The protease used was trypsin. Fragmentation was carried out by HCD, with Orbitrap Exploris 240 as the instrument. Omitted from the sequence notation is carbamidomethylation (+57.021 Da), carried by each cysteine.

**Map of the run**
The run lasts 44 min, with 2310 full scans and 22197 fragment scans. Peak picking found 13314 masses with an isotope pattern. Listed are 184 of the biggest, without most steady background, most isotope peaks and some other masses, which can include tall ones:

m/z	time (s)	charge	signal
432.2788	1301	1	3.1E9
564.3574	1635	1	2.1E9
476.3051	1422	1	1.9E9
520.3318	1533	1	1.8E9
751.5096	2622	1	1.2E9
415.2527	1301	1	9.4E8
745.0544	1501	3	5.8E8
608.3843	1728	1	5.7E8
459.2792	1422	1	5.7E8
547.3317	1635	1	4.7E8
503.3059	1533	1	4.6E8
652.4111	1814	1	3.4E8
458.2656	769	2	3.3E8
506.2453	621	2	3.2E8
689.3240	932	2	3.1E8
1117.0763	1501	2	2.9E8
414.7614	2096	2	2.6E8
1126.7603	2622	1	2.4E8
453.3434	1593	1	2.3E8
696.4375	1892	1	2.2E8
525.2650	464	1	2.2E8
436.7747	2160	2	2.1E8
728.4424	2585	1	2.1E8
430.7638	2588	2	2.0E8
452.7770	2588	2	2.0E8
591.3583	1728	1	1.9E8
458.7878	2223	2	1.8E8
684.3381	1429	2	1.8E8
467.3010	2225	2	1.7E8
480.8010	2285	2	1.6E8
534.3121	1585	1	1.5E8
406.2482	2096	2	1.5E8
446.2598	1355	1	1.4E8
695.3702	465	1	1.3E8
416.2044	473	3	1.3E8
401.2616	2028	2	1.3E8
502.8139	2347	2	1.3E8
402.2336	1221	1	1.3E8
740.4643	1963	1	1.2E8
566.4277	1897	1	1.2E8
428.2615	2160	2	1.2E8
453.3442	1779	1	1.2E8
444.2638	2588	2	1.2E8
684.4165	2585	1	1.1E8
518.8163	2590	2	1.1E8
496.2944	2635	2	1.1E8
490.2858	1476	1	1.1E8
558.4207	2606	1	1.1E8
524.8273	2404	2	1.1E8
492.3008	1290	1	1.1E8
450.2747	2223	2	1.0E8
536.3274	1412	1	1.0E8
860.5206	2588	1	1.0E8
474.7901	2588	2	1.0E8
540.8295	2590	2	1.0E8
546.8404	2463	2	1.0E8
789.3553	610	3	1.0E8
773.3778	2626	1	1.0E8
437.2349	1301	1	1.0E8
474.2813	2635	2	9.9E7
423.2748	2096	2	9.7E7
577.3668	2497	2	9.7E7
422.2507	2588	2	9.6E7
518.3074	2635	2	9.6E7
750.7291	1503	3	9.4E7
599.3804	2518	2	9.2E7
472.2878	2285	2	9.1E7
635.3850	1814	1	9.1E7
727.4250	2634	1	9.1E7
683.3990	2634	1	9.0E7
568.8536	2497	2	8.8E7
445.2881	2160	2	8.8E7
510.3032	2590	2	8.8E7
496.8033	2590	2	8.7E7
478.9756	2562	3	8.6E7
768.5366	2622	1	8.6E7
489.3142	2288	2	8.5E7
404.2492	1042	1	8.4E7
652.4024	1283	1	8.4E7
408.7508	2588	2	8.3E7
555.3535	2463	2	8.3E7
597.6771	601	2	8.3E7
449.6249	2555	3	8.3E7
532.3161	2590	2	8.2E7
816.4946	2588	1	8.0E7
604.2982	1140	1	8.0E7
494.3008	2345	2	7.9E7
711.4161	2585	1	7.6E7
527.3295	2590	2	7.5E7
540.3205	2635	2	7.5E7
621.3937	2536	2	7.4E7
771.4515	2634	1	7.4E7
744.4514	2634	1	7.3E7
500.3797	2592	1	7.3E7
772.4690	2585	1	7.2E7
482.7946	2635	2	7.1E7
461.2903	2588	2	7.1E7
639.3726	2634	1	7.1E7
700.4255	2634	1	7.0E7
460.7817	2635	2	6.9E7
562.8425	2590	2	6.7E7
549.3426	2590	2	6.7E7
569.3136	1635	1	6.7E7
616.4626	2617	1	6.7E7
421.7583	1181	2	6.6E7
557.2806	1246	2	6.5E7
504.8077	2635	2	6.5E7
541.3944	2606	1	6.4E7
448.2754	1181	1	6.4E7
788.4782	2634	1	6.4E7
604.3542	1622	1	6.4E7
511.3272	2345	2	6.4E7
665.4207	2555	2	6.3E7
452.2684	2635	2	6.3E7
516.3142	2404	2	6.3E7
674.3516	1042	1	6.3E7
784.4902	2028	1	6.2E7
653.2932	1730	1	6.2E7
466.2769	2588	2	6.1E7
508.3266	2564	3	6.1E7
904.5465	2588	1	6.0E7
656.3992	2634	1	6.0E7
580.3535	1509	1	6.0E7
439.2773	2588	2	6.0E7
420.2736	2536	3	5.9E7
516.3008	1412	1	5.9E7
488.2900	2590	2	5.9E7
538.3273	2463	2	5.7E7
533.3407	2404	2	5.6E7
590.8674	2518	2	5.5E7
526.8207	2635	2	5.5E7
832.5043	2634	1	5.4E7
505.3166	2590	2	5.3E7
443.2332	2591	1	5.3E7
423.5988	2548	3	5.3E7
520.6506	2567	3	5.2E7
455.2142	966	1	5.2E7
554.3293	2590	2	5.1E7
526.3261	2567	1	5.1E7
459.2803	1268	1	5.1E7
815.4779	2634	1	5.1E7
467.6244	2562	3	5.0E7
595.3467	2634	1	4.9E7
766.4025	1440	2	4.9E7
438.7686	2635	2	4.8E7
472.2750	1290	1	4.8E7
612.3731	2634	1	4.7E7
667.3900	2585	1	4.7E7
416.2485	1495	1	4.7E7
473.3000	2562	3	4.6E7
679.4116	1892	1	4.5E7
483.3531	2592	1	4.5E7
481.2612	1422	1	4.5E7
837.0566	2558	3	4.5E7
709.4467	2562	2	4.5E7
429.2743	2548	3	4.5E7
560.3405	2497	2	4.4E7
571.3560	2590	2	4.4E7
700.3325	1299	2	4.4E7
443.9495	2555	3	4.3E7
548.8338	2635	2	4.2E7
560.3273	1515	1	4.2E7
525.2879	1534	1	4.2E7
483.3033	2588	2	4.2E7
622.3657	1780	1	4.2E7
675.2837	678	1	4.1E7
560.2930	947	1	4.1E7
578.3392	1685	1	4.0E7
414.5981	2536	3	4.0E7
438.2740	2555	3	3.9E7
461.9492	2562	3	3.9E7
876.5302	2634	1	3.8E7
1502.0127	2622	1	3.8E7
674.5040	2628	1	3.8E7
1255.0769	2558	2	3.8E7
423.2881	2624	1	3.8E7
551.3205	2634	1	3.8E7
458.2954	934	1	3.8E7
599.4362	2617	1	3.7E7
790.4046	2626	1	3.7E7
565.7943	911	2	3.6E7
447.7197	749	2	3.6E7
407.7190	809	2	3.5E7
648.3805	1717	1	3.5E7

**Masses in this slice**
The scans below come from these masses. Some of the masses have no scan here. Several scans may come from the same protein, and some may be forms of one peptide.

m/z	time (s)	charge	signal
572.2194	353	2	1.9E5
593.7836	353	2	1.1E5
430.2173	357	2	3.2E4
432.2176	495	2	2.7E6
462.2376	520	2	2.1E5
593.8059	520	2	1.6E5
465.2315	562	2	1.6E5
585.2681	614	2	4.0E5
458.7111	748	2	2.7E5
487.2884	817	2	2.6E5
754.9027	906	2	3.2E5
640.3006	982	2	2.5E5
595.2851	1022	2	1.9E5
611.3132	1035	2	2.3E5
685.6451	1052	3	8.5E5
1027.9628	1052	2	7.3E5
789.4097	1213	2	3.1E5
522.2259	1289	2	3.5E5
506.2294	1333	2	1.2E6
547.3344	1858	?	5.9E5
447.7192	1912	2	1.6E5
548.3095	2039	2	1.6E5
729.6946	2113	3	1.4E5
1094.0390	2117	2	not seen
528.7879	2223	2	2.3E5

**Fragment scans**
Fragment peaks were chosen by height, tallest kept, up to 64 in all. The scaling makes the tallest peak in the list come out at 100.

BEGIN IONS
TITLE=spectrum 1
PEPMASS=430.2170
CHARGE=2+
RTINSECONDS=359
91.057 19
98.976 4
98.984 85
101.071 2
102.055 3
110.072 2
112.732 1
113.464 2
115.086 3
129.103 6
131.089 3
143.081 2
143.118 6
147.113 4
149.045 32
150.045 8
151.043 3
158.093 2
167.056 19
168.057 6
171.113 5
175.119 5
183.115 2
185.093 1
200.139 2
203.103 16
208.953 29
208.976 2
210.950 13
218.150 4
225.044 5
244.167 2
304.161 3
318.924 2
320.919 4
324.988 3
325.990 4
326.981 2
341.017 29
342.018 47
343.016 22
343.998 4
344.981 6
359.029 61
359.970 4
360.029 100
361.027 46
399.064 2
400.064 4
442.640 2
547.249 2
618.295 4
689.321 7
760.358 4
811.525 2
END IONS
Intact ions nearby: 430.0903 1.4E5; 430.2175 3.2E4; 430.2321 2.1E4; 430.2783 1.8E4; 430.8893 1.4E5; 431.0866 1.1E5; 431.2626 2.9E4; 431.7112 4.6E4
What it could be:
1. VAAAQDER (confidence 90%)
Fragment matches: 175.119 is y1, 304.161 is y2, 547.249 is y4, 618.295 is y5, 689.321 is y6, 760.358 is y7, 171.113 is b2, 158.093 is y1-NH3, 143.118 is a2, 101.071 is imm. Q, 102.055 is imm. E

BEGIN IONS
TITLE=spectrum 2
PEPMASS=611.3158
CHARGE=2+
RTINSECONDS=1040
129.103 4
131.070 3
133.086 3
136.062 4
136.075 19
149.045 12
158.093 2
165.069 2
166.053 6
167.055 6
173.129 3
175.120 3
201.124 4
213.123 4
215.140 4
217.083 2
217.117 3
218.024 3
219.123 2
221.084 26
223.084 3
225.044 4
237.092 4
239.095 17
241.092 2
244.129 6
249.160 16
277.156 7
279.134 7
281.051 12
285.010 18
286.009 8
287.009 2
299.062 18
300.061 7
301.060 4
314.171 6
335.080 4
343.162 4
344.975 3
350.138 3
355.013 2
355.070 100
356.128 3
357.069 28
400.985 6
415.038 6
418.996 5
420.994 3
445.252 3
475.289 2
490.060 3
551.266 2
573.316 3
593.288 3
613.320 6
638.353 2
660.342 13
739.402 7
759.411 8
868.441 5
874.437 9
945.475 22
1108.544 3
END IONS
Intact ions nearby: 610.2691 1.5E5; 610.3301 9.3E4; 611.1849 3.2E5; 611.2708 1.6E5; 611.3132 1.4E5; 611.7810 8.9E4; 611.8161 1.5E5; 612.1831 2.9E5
What it could be:
1. LYADVSQGNVR (confidence 99%)
From: Uncharacterized lipoprotein YajG (yajG, P0ADA5, Escherichia coli)
Fragment matches: 175.120 is y1, 445.252 is y4, 573.316 is y5, 660.342 is y6, 759.411 is y7, 874.437 is y8, 945.475 is y9, 1108.544 is y10, 277.156 is b2, 158.093 is y1-NH3, 249.160 is a2, 136.075 is imm. Y

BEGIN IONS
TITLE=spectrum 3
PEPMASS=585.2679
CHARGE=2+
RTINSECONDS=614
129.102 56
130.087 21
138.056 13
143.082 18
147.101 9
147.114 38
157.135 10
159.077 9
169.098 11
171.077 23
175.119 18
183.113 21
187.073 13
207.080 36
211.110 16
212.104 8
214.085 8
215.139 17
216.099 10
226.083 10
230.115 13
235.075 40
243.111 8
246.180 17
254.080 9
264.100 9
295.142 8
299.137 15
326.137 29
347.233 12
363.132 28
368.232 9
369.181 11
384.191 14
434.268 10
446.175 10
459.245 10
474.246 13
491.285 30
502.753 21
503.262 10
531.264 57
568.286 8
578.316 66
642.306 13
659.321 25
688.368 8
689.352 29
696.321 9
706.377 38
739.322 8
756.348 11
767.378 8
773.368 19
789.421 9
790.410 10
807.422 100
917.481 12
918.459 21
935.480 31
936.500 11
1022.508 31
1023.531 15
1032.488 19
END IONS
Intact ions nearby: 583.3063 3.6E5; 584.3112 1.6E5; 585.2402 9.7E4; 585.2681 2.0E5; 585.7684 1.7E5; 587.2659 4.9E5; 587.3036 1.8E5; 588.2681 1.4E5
What it could be:
1. (pyro)-QVDANQGGNQR (confidence 99%)
Fragment matches: 175.119 is y1, 474.246 is y4, 531.264 is y5, 659.321 is y6, 773.368 is y7, 211.110 is b2, 326.137 is b3, 642.306 is y6-NH3, 756.348 is y7-NH3, 183.113 is a2

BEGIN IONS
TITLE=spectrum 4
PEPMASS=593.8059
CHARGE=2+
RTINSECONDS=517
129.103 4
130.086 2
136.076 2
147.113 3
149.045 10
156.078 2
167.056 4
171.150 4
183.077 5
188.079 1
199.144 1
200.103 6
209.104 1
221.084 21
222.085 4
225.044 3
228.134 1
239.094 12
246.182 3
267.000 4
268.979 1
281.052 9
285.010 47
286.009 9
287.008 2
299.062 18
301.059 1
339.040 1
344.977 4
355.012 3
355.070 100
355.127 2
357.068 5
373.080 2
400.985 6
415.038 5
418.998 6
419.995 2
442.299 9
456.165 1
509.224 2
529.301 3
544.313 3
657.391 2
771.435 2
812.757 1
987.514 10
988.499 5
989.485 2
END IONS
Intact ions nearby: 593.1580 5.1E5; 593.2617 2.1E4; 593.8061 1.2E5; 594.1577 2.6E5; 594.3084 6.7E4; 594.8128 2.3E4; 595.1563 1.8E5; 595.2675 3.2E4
What it could be:
1. AQSENSQPVVK (confidence 90%)
Fragment matches: 147.113 is y1, 246.182 is y2, 442.299 is y4, 657.391 is y6, 771.435 is y7, 987.514 is y9, 200.103 is b2, 129.103 is y1-H2O, 130.086 is y1-NH3, 183.077 is b2-NH3

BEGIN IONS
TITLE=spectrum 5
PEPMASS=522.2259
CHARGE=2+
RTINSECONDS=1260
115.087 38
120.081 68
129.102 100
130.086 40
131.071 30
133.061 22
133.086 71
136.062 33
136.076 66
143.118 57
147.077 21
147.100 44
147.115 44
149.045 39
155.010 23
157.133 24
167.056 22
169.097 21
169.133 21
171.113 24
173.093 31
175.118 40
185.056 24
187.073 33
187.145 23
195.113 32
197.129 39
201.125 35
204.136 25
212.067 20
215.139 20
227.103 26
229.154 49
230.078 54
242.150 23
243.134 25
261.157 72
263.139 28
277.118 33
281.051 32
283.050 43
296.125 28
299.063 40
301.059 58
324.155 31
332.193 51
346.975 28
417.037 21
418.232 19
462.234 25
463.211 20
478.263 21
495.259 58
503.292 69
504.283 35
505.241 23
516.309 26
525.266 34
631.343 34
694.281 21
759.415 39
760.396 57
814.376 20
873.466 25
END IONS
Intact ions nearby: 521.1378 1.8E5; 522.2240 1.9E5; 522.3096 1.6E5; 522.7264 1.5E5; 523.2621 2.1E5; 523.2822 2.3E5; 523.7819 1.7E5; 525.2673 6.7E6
What it could be:
1. DNTW(diox)YAGGK (confidence 90%)
Fragment matches: 147.115 is y1, 204.136 is y2, 261.157 is y3, 332.193 is y4, 495.259 is y5, 814.376 is y7, 230.078 is b2, 129.102 is y1-H2O, 130.086 is y1-NH3, 212.067 is b2-H2O, 136.076 is imm. Y

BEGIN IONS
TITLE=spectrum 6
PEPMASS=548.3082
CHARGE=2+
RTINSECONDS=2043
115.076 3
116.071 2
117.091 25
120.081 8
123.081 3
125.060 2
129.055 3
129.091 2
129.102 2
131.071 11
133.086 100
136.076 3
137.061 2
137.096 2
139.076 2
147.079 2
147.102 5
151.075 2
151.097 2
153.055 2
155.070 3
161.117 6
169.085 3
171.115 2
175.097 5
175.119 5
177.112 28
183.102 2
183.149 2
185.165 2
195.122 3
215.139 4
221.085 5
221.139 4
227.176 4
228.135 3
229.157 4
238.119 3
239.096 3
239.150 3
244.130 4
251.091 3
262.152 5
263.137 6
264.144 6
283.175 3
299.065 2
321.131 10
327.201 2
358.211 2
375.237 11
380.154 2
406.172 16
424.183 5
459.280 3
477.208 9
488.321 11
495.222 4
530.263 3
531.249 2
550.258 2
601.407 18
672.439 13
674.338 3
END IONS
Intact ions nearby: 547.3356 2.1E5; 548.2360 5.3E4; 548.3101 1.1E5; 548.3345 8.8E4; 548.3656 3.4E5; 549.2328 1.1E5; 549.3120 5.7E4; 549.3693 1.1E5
What it could be:
1. (pyro)-QGGPTALILSR (confidence 90%)
Fragment matches: 175.119 is y1, 262.152 is y2, 375.237 is y3, 488.321 is y4, 601.407 is y5, 672.439 is y6, 424.183 is b5, 495.222 is b6, 358.211 is y3-NH3, 406.172 is b5-H2O, 477.208 is b6-H2O

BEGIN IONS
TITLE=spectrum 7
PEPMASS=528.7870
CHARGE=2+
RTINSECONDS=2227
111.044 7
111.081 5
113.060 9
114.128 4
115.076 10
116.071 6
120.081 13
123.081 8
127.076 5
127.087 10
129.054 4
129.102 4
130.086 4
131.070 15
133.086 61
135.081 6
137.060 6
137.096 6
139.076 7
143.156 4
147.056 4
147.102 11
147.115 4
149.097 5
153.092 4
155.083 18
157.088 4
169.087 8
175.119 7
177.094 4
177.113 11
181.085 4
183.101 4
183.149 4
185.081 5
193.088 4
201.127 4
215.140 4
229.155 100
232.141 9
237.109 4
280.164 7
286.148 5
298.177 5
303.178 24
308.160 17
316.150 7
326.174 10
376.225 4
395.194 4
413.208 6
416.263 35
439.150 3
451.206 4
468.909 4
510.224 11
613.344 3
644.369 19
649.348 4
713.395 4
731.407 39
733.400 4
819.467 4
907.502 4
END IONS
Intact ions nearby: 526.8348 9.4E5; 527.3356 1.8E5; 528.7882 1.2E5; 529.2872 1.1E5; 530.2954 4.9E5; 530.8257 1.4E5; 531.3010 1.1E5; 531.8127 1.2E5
What it could be:
1. (pyro)-QTISDIIAGR (confidence 99%)
Fragment matches: 175.119 is y1, 232.141 is y2, 303.178 is y3, 416.263 is y4, 644.369 is y6, 731.407 is y7, 326.174 is b3, 413.208 is b4, 286.148 is y3-NH3, 713.395 is y7-H2O, 308.160 is b3-H2O, 395.194 is b4-H2O, 510.224 is b5-H2O, 298.177 is a3, 316.150 is int(ISD)

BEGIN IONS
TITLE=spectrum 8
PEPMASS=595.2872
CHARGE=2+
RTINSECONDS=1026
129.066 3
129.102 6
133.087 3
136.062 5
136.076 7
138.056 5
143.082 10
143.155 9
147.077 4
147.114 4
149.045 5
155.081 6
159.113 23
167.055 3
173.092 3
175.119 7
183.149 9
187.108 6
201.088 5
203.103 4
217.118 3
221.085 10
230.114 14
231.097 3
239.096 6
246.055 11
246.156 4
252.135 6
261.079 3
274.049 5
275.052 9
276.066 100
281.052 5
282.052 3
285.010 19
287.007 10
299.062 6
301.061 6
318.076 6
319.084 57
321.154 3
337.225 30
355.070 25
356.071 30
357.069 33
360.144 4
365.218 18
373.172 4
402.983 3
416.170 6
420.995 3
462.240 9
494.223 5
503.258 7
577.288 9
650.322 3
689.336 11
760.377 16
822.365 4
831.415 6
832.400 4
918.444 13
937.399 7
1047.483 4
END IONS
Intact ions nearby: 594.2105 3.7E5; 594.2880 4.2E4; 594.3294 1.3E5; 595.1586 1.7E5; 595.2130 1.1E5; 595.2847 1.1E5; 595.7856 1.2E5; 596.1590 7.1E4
What it could be:
1. AAESAAWQEAR (confidence 90%)
Fragment matches: 175.119 is y1, 246.156 is y2, 503.258 is y4, 689.336 is y5, 760.377 is y6, 831.415 is y7, 918.444 is y8, 1047.483 is y9, 143.082 is b2

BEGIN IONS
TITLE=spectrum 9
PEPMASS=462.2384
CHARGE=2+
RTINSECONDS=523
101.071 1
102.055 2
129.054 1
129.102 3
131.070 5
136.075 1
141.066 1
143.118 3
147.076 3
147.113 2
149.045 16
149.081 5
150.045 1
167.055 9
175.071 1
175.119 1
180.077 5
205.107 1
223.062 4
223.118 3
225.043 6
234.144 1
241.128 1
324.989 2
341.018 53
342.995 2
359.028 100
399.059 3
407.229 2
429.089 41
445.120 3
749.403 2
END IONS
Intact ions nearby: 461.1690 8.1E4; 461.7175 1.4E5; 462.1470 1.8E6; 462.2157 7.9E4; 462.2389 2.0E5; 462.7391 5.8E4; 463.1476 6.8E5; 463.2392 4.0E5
What it could be:
1. SSSETATLK (confidence 90%)
Fragment matches: 147.113 is y1, 749.403 is y7, 175.071 is b2, 129.102 is y1-H2O, 147.076 is a2, 102.055 is imm. E

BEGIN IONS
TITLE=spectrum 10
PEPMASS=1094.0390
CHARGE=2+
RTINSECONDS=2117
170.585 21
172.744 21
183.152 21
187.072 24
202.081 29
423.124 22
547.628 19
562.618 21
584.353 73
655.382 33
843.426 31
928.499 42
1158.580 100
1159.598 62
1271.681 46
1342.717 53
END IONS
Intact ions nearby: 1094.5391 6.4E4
What it could be:
1. DALNSGDTAAITEWSAPIQAR (confidence 90%)
Fragment matches: 584.353 is y5, 655.382 is y6, 928.499 is y8, 1158.580 is y10, 1271.681 is y11, 1342.717 is y12, 187.072 is b2, 202.081 is int(NS)

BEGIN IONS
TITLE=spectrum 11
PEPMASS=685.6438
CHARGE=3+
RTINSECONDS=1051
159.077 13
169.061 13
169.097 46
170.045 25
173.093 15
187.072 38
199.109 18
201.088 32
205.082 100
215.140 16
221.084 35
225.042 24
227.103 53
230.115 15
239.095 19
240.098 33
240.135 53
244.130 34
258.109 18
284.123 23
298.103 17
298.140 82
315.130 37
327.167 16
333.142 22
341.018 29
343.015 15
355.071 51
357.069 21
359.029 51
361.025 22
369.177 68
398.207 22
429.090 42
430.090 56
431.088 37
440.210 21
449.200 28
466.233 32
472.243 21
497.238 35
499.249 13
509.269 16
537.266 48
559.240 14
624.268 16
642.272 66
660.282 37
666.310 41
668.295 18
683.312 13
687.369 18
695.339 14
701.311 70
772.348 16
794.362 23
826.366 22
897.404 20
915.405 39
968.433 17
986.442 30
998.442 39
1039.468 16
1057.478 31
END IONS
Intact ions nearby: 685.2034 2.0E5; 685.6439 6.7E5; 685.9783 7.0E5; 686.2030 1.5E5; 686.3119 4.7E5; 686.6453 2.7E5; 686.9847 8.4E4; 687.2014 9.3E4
What it could be:
1. EATEQTPSAAAPEAPAAEQGE (confidence 99%)
Fragment matches: 205.082 is y2, 333.142 is y3, 701.311 is y7, 772.348 is y8, 998.442 is y10, 201.088 is b2, 559.240 is b5, 660.282 is b6, 915.405 is b9, 986.442 is b10, 1057.478 is b11, 187.072 is y2-H2O, 315.130 is y3-H2O, 284.123 is b3-H2O, 642.272 is b6-H2O, 826.366 is b8-H2O, 968.433 is b10-H2O, 1039.468 is b11-H2O, 173.093 is a2, 230.115 is int(SAA), 240.135 is int(AAP), 298.140 is int(APE), 327.167 is int(QTP), 369.177 is int(AAPE), 466.233 is int(PEAPA), 497.238 is int(PAAEQ), 537.266 is int(PEAPAA)

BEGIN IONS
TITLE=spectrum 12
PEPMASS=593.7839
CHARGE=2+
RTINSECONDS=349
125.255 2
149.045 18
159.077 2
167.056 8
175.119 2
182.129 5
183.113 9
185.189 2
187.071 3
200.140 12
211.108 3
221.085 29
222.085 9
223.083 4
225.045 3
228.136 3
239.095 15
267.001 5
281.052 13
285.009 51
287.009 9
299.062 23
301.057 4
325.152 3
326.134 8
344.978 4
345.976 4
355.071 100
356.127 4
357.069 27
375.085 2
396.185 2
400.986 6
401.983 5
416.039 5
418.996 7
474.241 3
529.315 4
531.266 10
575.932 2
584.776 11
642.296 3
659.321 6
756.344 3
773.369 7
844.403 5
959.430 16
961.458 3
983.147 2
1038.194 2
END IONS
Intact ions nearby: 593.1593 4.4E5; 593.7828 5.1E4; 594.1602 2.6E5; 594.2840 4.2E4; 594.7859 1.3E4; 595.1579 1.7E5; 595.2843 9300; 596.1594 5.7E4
Relative to scan 3, the neutral mass is about 17.03 Da heavier. Shared peaks include that scan's y1, y4, y5, y6 and y7. Moved by the same mass: scan 3's b2 to 228.136.
What it could be:
1. QVDANQGGNQR (confidence 99%)
Fragment matches: 175.119 is y1, 474.241 is y4, 531.266 is y5, 659.321 is y6, 773.369 is y7, 844.403 is y8, 959.430 is y9, 228.136 is b2, 642.296 is y6-NH3, 756.344 is y7-NH3, 211.108 is b2-NH3, 325.152 is b3-H2O, 326.134 is b3-NH3, 396.185 is b4-H2O, 200.140 is a2, 584.776 is precursor-H2O²⁺

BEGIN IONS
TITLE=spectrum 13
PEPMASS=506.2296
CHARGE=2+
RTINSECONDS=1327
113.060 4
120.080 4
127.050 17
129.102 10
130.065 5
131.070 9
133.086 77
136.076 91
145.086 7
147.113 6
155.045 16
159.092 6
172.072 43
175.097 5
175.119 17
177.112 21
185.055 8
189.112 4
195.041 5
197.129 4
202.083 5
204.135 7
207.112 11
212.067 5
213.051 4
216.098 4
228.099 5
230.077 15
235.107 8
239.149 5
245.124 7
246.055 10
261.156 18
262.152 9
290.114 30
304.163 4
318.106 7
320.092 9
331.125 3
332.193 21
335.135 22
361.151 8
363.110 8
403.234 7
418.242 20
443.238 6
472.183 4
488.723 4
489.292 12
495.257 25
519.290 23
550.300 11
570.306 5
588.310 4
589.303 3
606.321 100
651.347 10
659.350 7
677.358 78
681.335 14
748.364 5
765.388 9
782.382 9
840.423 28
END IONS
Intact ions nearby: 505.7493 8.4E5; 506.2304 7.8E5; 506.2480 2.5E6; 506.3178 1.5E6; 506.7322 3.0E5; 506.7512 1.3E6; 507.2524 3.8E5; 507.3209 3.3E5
Against scan 5, this peptide measures about 31.99 Da lighter. Recurring here: that scan's b2, y1, y2, y3, y4 and y5. Shifted by that mass: scan 5's y7 to 782.382.
What it could be:
1. DNTWYAGGK (confidence 99%)
Fragment matches: 147.113 is y1, 204.135 is y2, 261.156 is y3, 332.193 is y4, 495.257 is y5, 681.335 is y6, 782.382 is y7, 230.077 is b2, 331.125 is b3, 129.102 is y1-H2O, 212.067 is b2-H2O, 213.051 is b2-NH3, 202.083 is a2, 136.076 is imm. Y, 159.092 is imm. W
Apparently also in the isolation window: GNYASTGVSR [z=2] - 172.072 is b2, 175.119 is y1, 262.152 is y2, 335.135 is b3, 418.242 is y4, 519.290 is y5, 606.321 is y6, 677.358 is y7, 840.423 is y8

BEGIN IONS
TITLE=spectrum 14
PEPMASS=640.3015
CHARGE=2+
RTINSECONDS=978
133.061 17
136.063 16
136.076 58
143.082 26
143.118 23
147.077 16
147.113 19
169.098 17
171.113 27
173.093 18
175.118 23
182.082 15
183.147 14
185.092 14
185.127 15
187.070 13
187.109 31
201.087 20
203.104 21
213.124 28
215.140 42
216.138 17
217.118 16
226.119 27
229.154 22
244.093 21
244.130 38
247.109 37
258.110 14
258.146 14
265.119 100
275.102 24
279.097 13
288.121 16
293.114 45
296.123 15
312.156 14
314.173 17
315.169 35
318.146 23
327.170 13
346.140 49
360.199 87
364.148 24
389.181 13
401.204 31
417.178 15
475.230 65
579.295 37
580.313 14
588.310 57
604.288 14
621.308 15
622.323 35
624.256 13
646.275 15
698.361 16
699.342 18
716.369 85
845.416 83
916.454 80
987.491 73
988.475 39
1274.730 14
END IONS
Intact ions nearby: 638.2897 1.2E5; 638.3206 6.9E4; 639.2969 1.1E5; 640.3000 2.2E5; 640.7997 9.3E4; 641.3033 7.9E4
What it could be:
1. EYAAEQIDGQR (confidence 99%)
Fragment matches: 175.118 is y1, 360.199 is y3, 475.230 is y4, 588.310 is y5, 716.369 is y6, 845.416 is y7, 916.454 is y8, 987.491 is y9, 293.114 is b2, 364.148 is b3, 698.361 is y6-H2O, 699.342 is y6-NH3, 275.102 is b2-H2O, 346.140 is b3-H2O, 417.178 is b4-H2O, 265.119 is a2, 143.082 is int(AA), 173.093 is int(AE-CO), 201.087 is int(AE), 258.110 is int(EQ), 136.076 is imm. Y

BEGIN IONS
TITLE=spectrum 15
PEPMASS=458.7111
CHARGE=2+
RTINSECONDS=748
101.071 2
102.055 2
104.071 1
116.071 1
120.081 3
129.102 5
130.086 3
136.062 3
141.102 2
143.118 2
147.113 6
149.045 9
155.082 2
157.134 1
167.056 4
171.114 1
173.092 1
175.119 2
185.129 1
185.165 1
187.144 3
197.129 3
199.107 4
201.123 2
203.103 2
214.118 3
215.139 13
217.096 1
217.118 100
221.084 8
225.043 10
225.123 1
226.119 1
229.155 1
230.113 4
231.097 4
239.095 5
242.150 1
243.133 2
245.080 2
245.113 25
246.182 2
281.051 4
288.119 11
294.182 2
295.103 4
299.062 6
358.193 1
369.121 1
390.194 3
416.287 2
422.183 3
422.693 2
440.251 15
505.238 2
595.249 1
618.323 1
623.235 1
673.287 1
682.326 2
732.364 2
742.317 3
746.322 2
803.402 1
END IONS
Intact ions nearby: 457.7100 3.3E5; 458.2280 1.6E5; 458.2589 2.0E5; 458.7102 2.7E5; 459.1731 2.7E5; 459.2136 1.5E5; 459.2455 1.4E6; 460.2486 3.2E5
What it could be:
1. GSVDNGAFK and a sodium ion in place of a proton (+21.982 Da), position not fixed by the fragments (confidence 40%)
Fragment matches: 147.113 is y1, 294.182 is y2, 673.287 is y6, 623.235 is b7, 129.102 is y1-H2O, 130.086 is y1-NH3, 226.119 is b3-H2O, 595.249 is a7, 120.081 is imm. F

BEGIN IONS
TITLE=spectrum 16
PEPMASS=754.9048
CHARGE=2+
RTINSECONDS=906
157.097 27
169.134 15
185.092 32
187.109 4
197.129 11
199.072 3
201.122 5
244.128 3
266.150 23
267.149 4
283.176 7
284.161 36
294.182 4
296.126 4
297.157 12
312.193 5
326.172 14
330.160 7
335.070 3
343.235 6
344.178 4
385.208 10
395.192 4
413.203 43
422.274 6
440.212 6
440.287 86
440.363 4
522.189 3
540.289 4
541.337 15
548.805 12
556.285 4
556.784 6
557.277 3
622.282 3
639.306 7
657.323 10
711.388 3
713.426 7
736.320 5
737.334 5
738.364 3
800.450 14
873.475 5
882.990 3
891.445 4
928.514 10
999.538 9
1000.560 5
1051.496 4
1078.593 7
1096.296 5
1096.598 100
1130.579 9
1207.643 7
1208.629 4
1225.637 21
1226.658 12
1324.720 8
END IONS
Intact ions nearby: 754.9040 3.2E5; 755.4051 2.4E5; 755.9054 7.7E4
What it could be:
1. SPVEPAQSTATPPVK (confidence 99%)
Fragment matches: 343.235 is y3, 440.287 is y4, 541.337 is y5, 713.426 is y7, 800.450 is y8, 928.514 is y9, 999.538 is y10, 1096.598 is y11, 548.805 is y11²⁺, 1225.637 is y12, 1324.720 is y13, 711.388 is y14²⁺, 185.092 is b2, 284.161 is b3, 413.203 is b4, 422.274 is y4-H2O, 1078.593 is y11-H2O, 540.289 is y11-NH3²⁺, 1207.643 is y12-H2O, 1208.629 is y12-NH3, 266.150 is b3-H2O, 395.192 is b4-H2O, 1051.496 is b11-H2O, 157.097 is a2, 385.208 is a4, 169.134 is int(PV-CO), 197.129 is int(PV), 294.182 is int(PPV), 297.157 is int(PAQ), 326.172 is int(PVE)

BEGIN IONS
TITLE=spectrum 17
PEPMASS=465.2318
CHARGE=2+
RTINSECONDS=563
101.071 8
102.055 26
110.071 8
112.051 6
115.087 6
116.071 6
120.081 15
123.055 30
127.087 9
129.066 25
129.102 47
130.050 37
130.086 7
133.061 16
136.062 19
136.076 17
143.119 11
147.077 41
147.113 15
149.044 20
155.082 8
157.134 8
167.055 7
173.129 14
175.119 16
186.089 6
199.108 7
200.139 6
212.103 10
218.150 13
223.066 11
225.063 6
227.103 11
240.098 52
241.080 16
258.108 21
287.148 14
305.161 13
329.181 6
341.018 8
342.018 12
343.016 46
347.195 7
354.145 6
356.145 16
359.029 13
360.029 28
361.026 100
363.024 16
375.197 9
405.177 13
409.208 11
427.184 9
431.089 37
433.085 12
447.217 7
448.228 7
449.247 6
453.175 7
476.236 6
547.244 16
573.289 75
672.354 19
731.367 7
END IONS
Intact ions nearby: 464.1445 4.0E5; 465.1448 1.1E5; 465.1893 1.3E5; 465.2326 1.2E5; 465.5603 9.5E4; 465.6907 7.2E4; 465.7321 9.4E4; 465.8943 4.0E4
What it could be:
1. EQVPEEAK (confidence 99%)
Fragment matches: 147.113 is y1, 218.150 is y2, 347.195 is y3, 476.236 is y4, 573.289 is y5, 287.148 is y5²⁺, 672.354 is y6, 258.108 is b2, 129.102 is y1-H2O, 130.086 is y1-NH3, 200.139 is y2-H2O, 240.098 is b2-H2O, 241.080 is b2-NH3, 102.055 is a1, 329.181 is a3, 356.145 is int(PEE), 427.184 is int(PEEA), 101.071 is imm. Q

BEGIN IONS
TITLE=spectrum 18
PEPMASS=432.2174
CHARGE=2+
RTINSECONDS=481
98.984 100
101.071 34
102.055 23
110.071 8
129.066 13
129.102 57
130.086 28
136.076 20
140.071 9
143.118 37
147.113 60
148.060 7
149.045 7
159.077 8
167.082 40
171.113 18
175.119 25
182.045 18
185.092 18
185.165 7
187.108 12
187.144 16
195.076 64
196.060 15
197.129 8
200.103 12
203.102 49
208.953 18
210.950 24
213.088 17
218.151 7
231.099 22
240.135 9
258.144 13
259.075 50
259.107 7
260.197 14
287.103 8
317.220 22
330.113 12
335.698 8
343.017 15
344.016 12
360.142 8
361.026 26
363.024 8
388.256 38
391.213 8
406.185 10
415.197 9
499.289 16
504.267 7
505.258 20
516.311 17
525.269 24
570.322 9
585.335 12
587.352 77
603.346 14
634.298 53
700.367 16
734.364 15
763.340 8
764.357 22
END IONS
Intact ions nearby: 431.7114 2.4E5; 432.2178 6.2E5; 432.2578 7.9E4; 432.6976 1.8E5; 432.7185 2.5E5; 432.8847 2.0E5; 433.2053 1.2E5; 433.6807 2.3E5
What it could be:
1. EM(ox)AQAGLK (confidence 90%)
Fragment matches: 147.113 is y1, 260.197 is y2, 317.220 is y3, 388.256 is y4, 516.311 is y5, 587.352 is y6, 129.102 is y1-H2O, 130.086 is y1-NH3, 499.289 is y5-NH3, 570.322 is y6-NH3, 213.088 is b2-CH4SO, 259.075 is b2-H2O, 330.113 is b3-H2O, 102.055 is a1, 101.071 is imm. Q
Apparently also in the isolation window: TEEVCAR [z=2] - 175.119 is y1, 231.099 is b2, 360.142 is b3, 406.185 is y3, 505.258 is y4, 634.298 is y5, 763.340 is y6

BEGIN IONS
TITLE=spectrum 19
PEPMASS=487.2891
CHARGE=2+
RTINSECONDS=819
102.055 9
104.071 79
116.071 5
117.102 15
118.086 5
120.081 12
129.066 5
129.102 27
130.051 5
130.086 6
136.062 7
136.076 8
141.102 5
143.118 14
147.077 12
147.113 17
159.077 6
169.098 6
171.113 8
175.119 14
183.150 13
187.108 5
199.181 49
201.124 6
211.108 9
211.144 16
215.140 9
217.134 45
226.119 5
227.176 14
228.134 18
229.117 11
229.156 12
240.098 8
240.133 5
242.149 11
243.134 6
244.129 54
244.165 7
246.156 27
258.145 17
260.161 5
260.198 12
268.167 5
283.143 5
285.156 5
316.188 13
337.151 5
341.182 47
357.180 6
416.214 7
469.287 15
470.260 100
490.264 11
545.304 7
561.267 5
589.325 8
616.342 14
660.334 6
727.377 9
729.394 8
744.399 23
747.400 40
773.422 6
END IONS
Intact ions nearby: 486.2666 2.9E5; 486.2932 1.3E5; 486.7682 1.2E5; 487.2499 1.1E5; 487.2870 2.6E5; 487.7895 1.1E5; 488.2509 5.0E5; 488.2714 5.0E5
What it could be:
1. LIGTVGSAQK (confidence 90%)
Fragment matches: 147.113 is y1, 490.264 is y5, 589.325 is y6, 747.400 is y8, 227.176 is b2, 129.102 is y1-H2O, 130.086 is y1-NH3, 258.145 is y2-NH3, 416.214 is y4-NH3, 729.394 is y8-H2O, 199.181 is a2

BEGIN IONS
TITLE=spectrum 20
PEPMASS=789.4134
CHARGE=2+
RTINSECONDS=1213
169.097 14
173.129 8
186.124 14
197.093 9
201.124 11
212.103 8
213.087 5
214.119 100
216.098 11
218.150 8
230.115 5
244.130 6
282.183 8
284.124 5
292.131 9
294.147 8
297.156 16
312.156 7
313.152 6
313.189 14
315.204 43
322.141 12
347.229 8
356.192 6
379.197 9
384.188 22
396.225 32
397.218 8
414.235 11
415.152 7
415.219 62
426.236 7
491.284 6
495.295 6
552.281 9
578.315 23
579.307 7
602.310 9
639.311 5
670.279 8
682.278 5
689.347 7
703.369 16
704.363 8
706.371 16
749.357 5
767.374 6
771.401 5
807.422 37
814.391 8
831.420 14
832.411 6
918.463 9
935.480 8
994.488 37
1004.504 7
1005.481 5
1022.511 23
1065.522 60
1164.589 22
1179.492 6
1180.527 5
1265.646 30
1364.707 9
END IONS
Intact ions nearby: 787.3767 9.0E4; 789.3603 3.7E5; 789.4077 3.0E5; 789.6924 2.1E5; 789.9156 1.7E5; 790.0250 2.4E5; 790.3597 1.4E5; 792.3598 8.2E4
What it could be:
1. VNVTVAYQTSAEPAK (confidence 99%)
Fragment matches: 218.150 is y2, 315.204 is y3, 602.310 is y6, 703.369 is y7, 831.420 is y8, 994.488 is y9, 1065.522 is y10, 1164.589 is y11, 1265.646 is y12, 1364.707 is y13, 214.119 is b2, 313.189 is b3, 414.235 is b4, 201.124 is y2-NH3, 426.236 is y4-H2O, 814.391 is y8-NH3, 197.093 is b2-NH3, 396.225 is b4-H2O, 495.295 is b5-H2O, 186.124 is a2, 169.097 is int(PA), 212.103 is int(QT-H2O), 230.115 is int(QT), 292.131 is int(YQ)

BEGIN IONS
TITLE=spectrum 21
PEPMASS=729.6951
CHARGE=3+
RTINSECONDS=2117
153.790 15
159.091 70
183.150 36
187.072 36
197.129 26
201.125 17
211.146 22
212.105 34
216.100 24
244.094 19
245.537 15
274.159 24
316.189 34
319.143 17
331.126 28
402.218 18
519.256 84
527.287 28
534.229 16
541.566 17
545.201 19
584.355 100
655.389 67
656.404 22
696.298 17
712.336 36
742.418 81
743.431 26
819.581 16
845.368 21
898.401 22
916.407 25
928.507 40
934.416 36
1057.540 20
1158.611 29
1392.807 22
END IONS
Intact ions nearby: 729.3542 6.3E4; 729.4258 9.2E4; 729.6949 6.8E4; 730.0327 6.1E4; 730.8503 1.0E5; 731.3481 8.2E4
The same neutral mass as scan 10, at another charge and at about the same time. Shared peaks include that scan's b2, y5, y6 and y8.
What it could be:
1. DALNSGDTAAITEWSAPIQAR (confidence 90%)
Fragment matches: 584.355 is y5, 655.389 is y6, 742.418 is y7, 928.507 is y8, 1057.540 is y9, 1158.611 is y10, 187.072 is b2, 845.368 is b9, 916.407 is b10, 898.401 is b10-H2O, 183.150 is int(PI-CO), 211.146 is int(PI), 159.091 is imm. W

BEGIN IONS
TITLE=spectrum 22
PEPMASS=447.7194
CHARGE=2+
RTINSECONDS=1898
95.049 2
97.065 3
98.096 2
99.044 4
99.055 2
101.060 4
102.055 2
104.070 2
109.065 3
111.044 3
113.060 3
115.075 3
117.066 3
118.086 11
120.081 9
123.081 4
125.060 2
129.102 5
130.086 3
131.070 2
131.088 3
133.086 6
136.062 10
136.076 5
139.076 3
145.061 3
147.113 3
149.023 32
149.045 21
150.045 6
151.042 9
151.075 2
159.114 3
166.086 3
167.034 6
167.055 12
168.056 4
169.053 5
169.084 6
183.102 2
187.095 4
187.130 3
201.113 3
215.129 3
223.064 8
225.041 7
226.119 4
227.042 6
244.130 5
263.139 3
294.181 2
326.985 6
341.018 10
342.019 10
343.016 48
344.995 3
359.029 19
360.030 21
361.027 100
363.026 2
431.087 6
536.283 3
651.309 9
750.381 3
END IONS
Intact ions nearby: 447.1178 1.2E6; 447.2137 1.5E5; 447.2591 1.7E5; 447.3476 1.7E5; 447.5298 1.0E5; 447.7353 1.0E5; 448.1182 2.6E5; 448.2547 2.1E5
What it could be:
1. GSVDNGAFK (confidence 90%)
Fragment matches: 147.113 is y1, 294.181 is y2, 536.283 is y5, 651.309 is y6, 750.381 is y7, 145.061 is b2, 244.130 is b3, 129.102 is y1-H2O, 130.086 is y1-NH3, 226.119 is b3-H2O, 117.066 is a2, 120.081 is imm. F

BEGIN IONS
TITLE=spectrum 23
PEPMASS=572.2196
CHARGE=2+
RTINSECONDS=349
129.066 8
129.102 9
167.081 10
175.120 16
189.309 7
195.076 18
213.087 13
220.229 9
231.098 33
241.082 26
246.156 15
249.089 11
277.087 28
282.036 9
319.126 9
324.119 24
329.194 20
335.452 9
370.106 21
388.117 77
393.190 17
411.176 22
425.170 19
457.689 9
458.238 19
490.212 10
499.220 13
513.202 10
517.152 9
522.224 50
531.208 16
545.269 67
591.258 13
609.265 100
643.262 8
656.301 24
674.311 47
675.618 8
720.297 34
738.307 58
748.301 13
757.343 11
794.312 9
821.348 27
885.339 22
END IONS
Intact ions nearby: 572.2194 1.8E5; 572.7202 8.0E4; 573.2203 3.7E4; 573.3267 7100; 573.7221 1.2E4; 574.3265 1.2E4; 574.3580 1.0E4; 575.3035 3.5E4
What it could be:
1. EEM(ox)ESEM(ox)AR (confidence 99%)
Fragment matches: 175.120 is y1, 246.156 is y2, 393.190 is y3, 522.224 is y4, 609.265 is y5, 738.307 is y6, 885.339 is y7, 329.194 is y3-CH4SO, 458.238 is y4-CH4SO, 545.269 is y5-CH4SO, 591.258 is y5-H2O, 674.311 is y6-CH4SO, 720.297 is y6-H2O, 821.348 is y7-CH4SO, 241.082 is b2-H2O, 388.117 is b3-H2O, 517.152 is b4-H2O, 231.098 is a2, 249.089 is int(EM(ox)-CO), 277.087 is int(EM(ox))

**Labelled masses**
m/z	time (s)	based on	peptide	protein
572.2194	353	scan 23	EEM(ox)ESEM(ox)AR	-
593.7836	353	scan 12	QVDANQGGNQR	-
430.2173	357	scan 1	VAAAQDER	-
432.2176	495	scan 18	EM(ox)AQAGLK	-
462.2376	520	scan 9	SSSETATLK	-
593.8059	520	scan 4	AQSENSQPVVK	-
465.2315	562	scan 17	EQVPEEAK	-
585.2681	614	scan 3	(pyro)-QVDANQGGNQR	-
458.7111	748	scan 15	GSVDNGAFK with a sodium ion in place of a proton (+21.982 Da) (unlocalised) (only a guess)	-
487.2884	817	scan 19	LIGTVGSAQK	-
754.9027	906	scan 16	SPVEPAQSTATPPVK	-
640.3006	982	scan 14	EYAAEQIDGQR	-
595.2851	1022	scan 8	AAESAAWQEAR	-
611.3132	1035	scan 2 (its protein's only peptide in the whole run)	LYADVSQGNVR	yajG (rests on one peptide)
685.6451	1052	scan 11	EATEQTPSAAAPEAPAAEQGE	-
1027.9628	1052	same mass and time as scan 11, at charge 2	EATEQTPSAAAPEAPAAEQGE	-
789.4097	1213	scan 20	VNVTVAYQTSAEPAK	-
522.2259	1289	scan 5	DNTW(diox)YAGGK	-
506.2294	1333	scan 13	DNTWYAGGK	-
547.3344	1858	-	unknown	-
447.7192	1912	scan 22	GSVDNGAFK	-
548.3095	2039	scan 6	(pyro)-QGGPTALILSR	-
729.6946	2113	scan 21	DALNSGDTAAITEWSAPIQAR	-
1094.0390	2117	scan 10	DALNSGDTAAITEWSAPIQAR	-
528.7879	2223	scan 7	(pyro)-QTISDIIAGR	-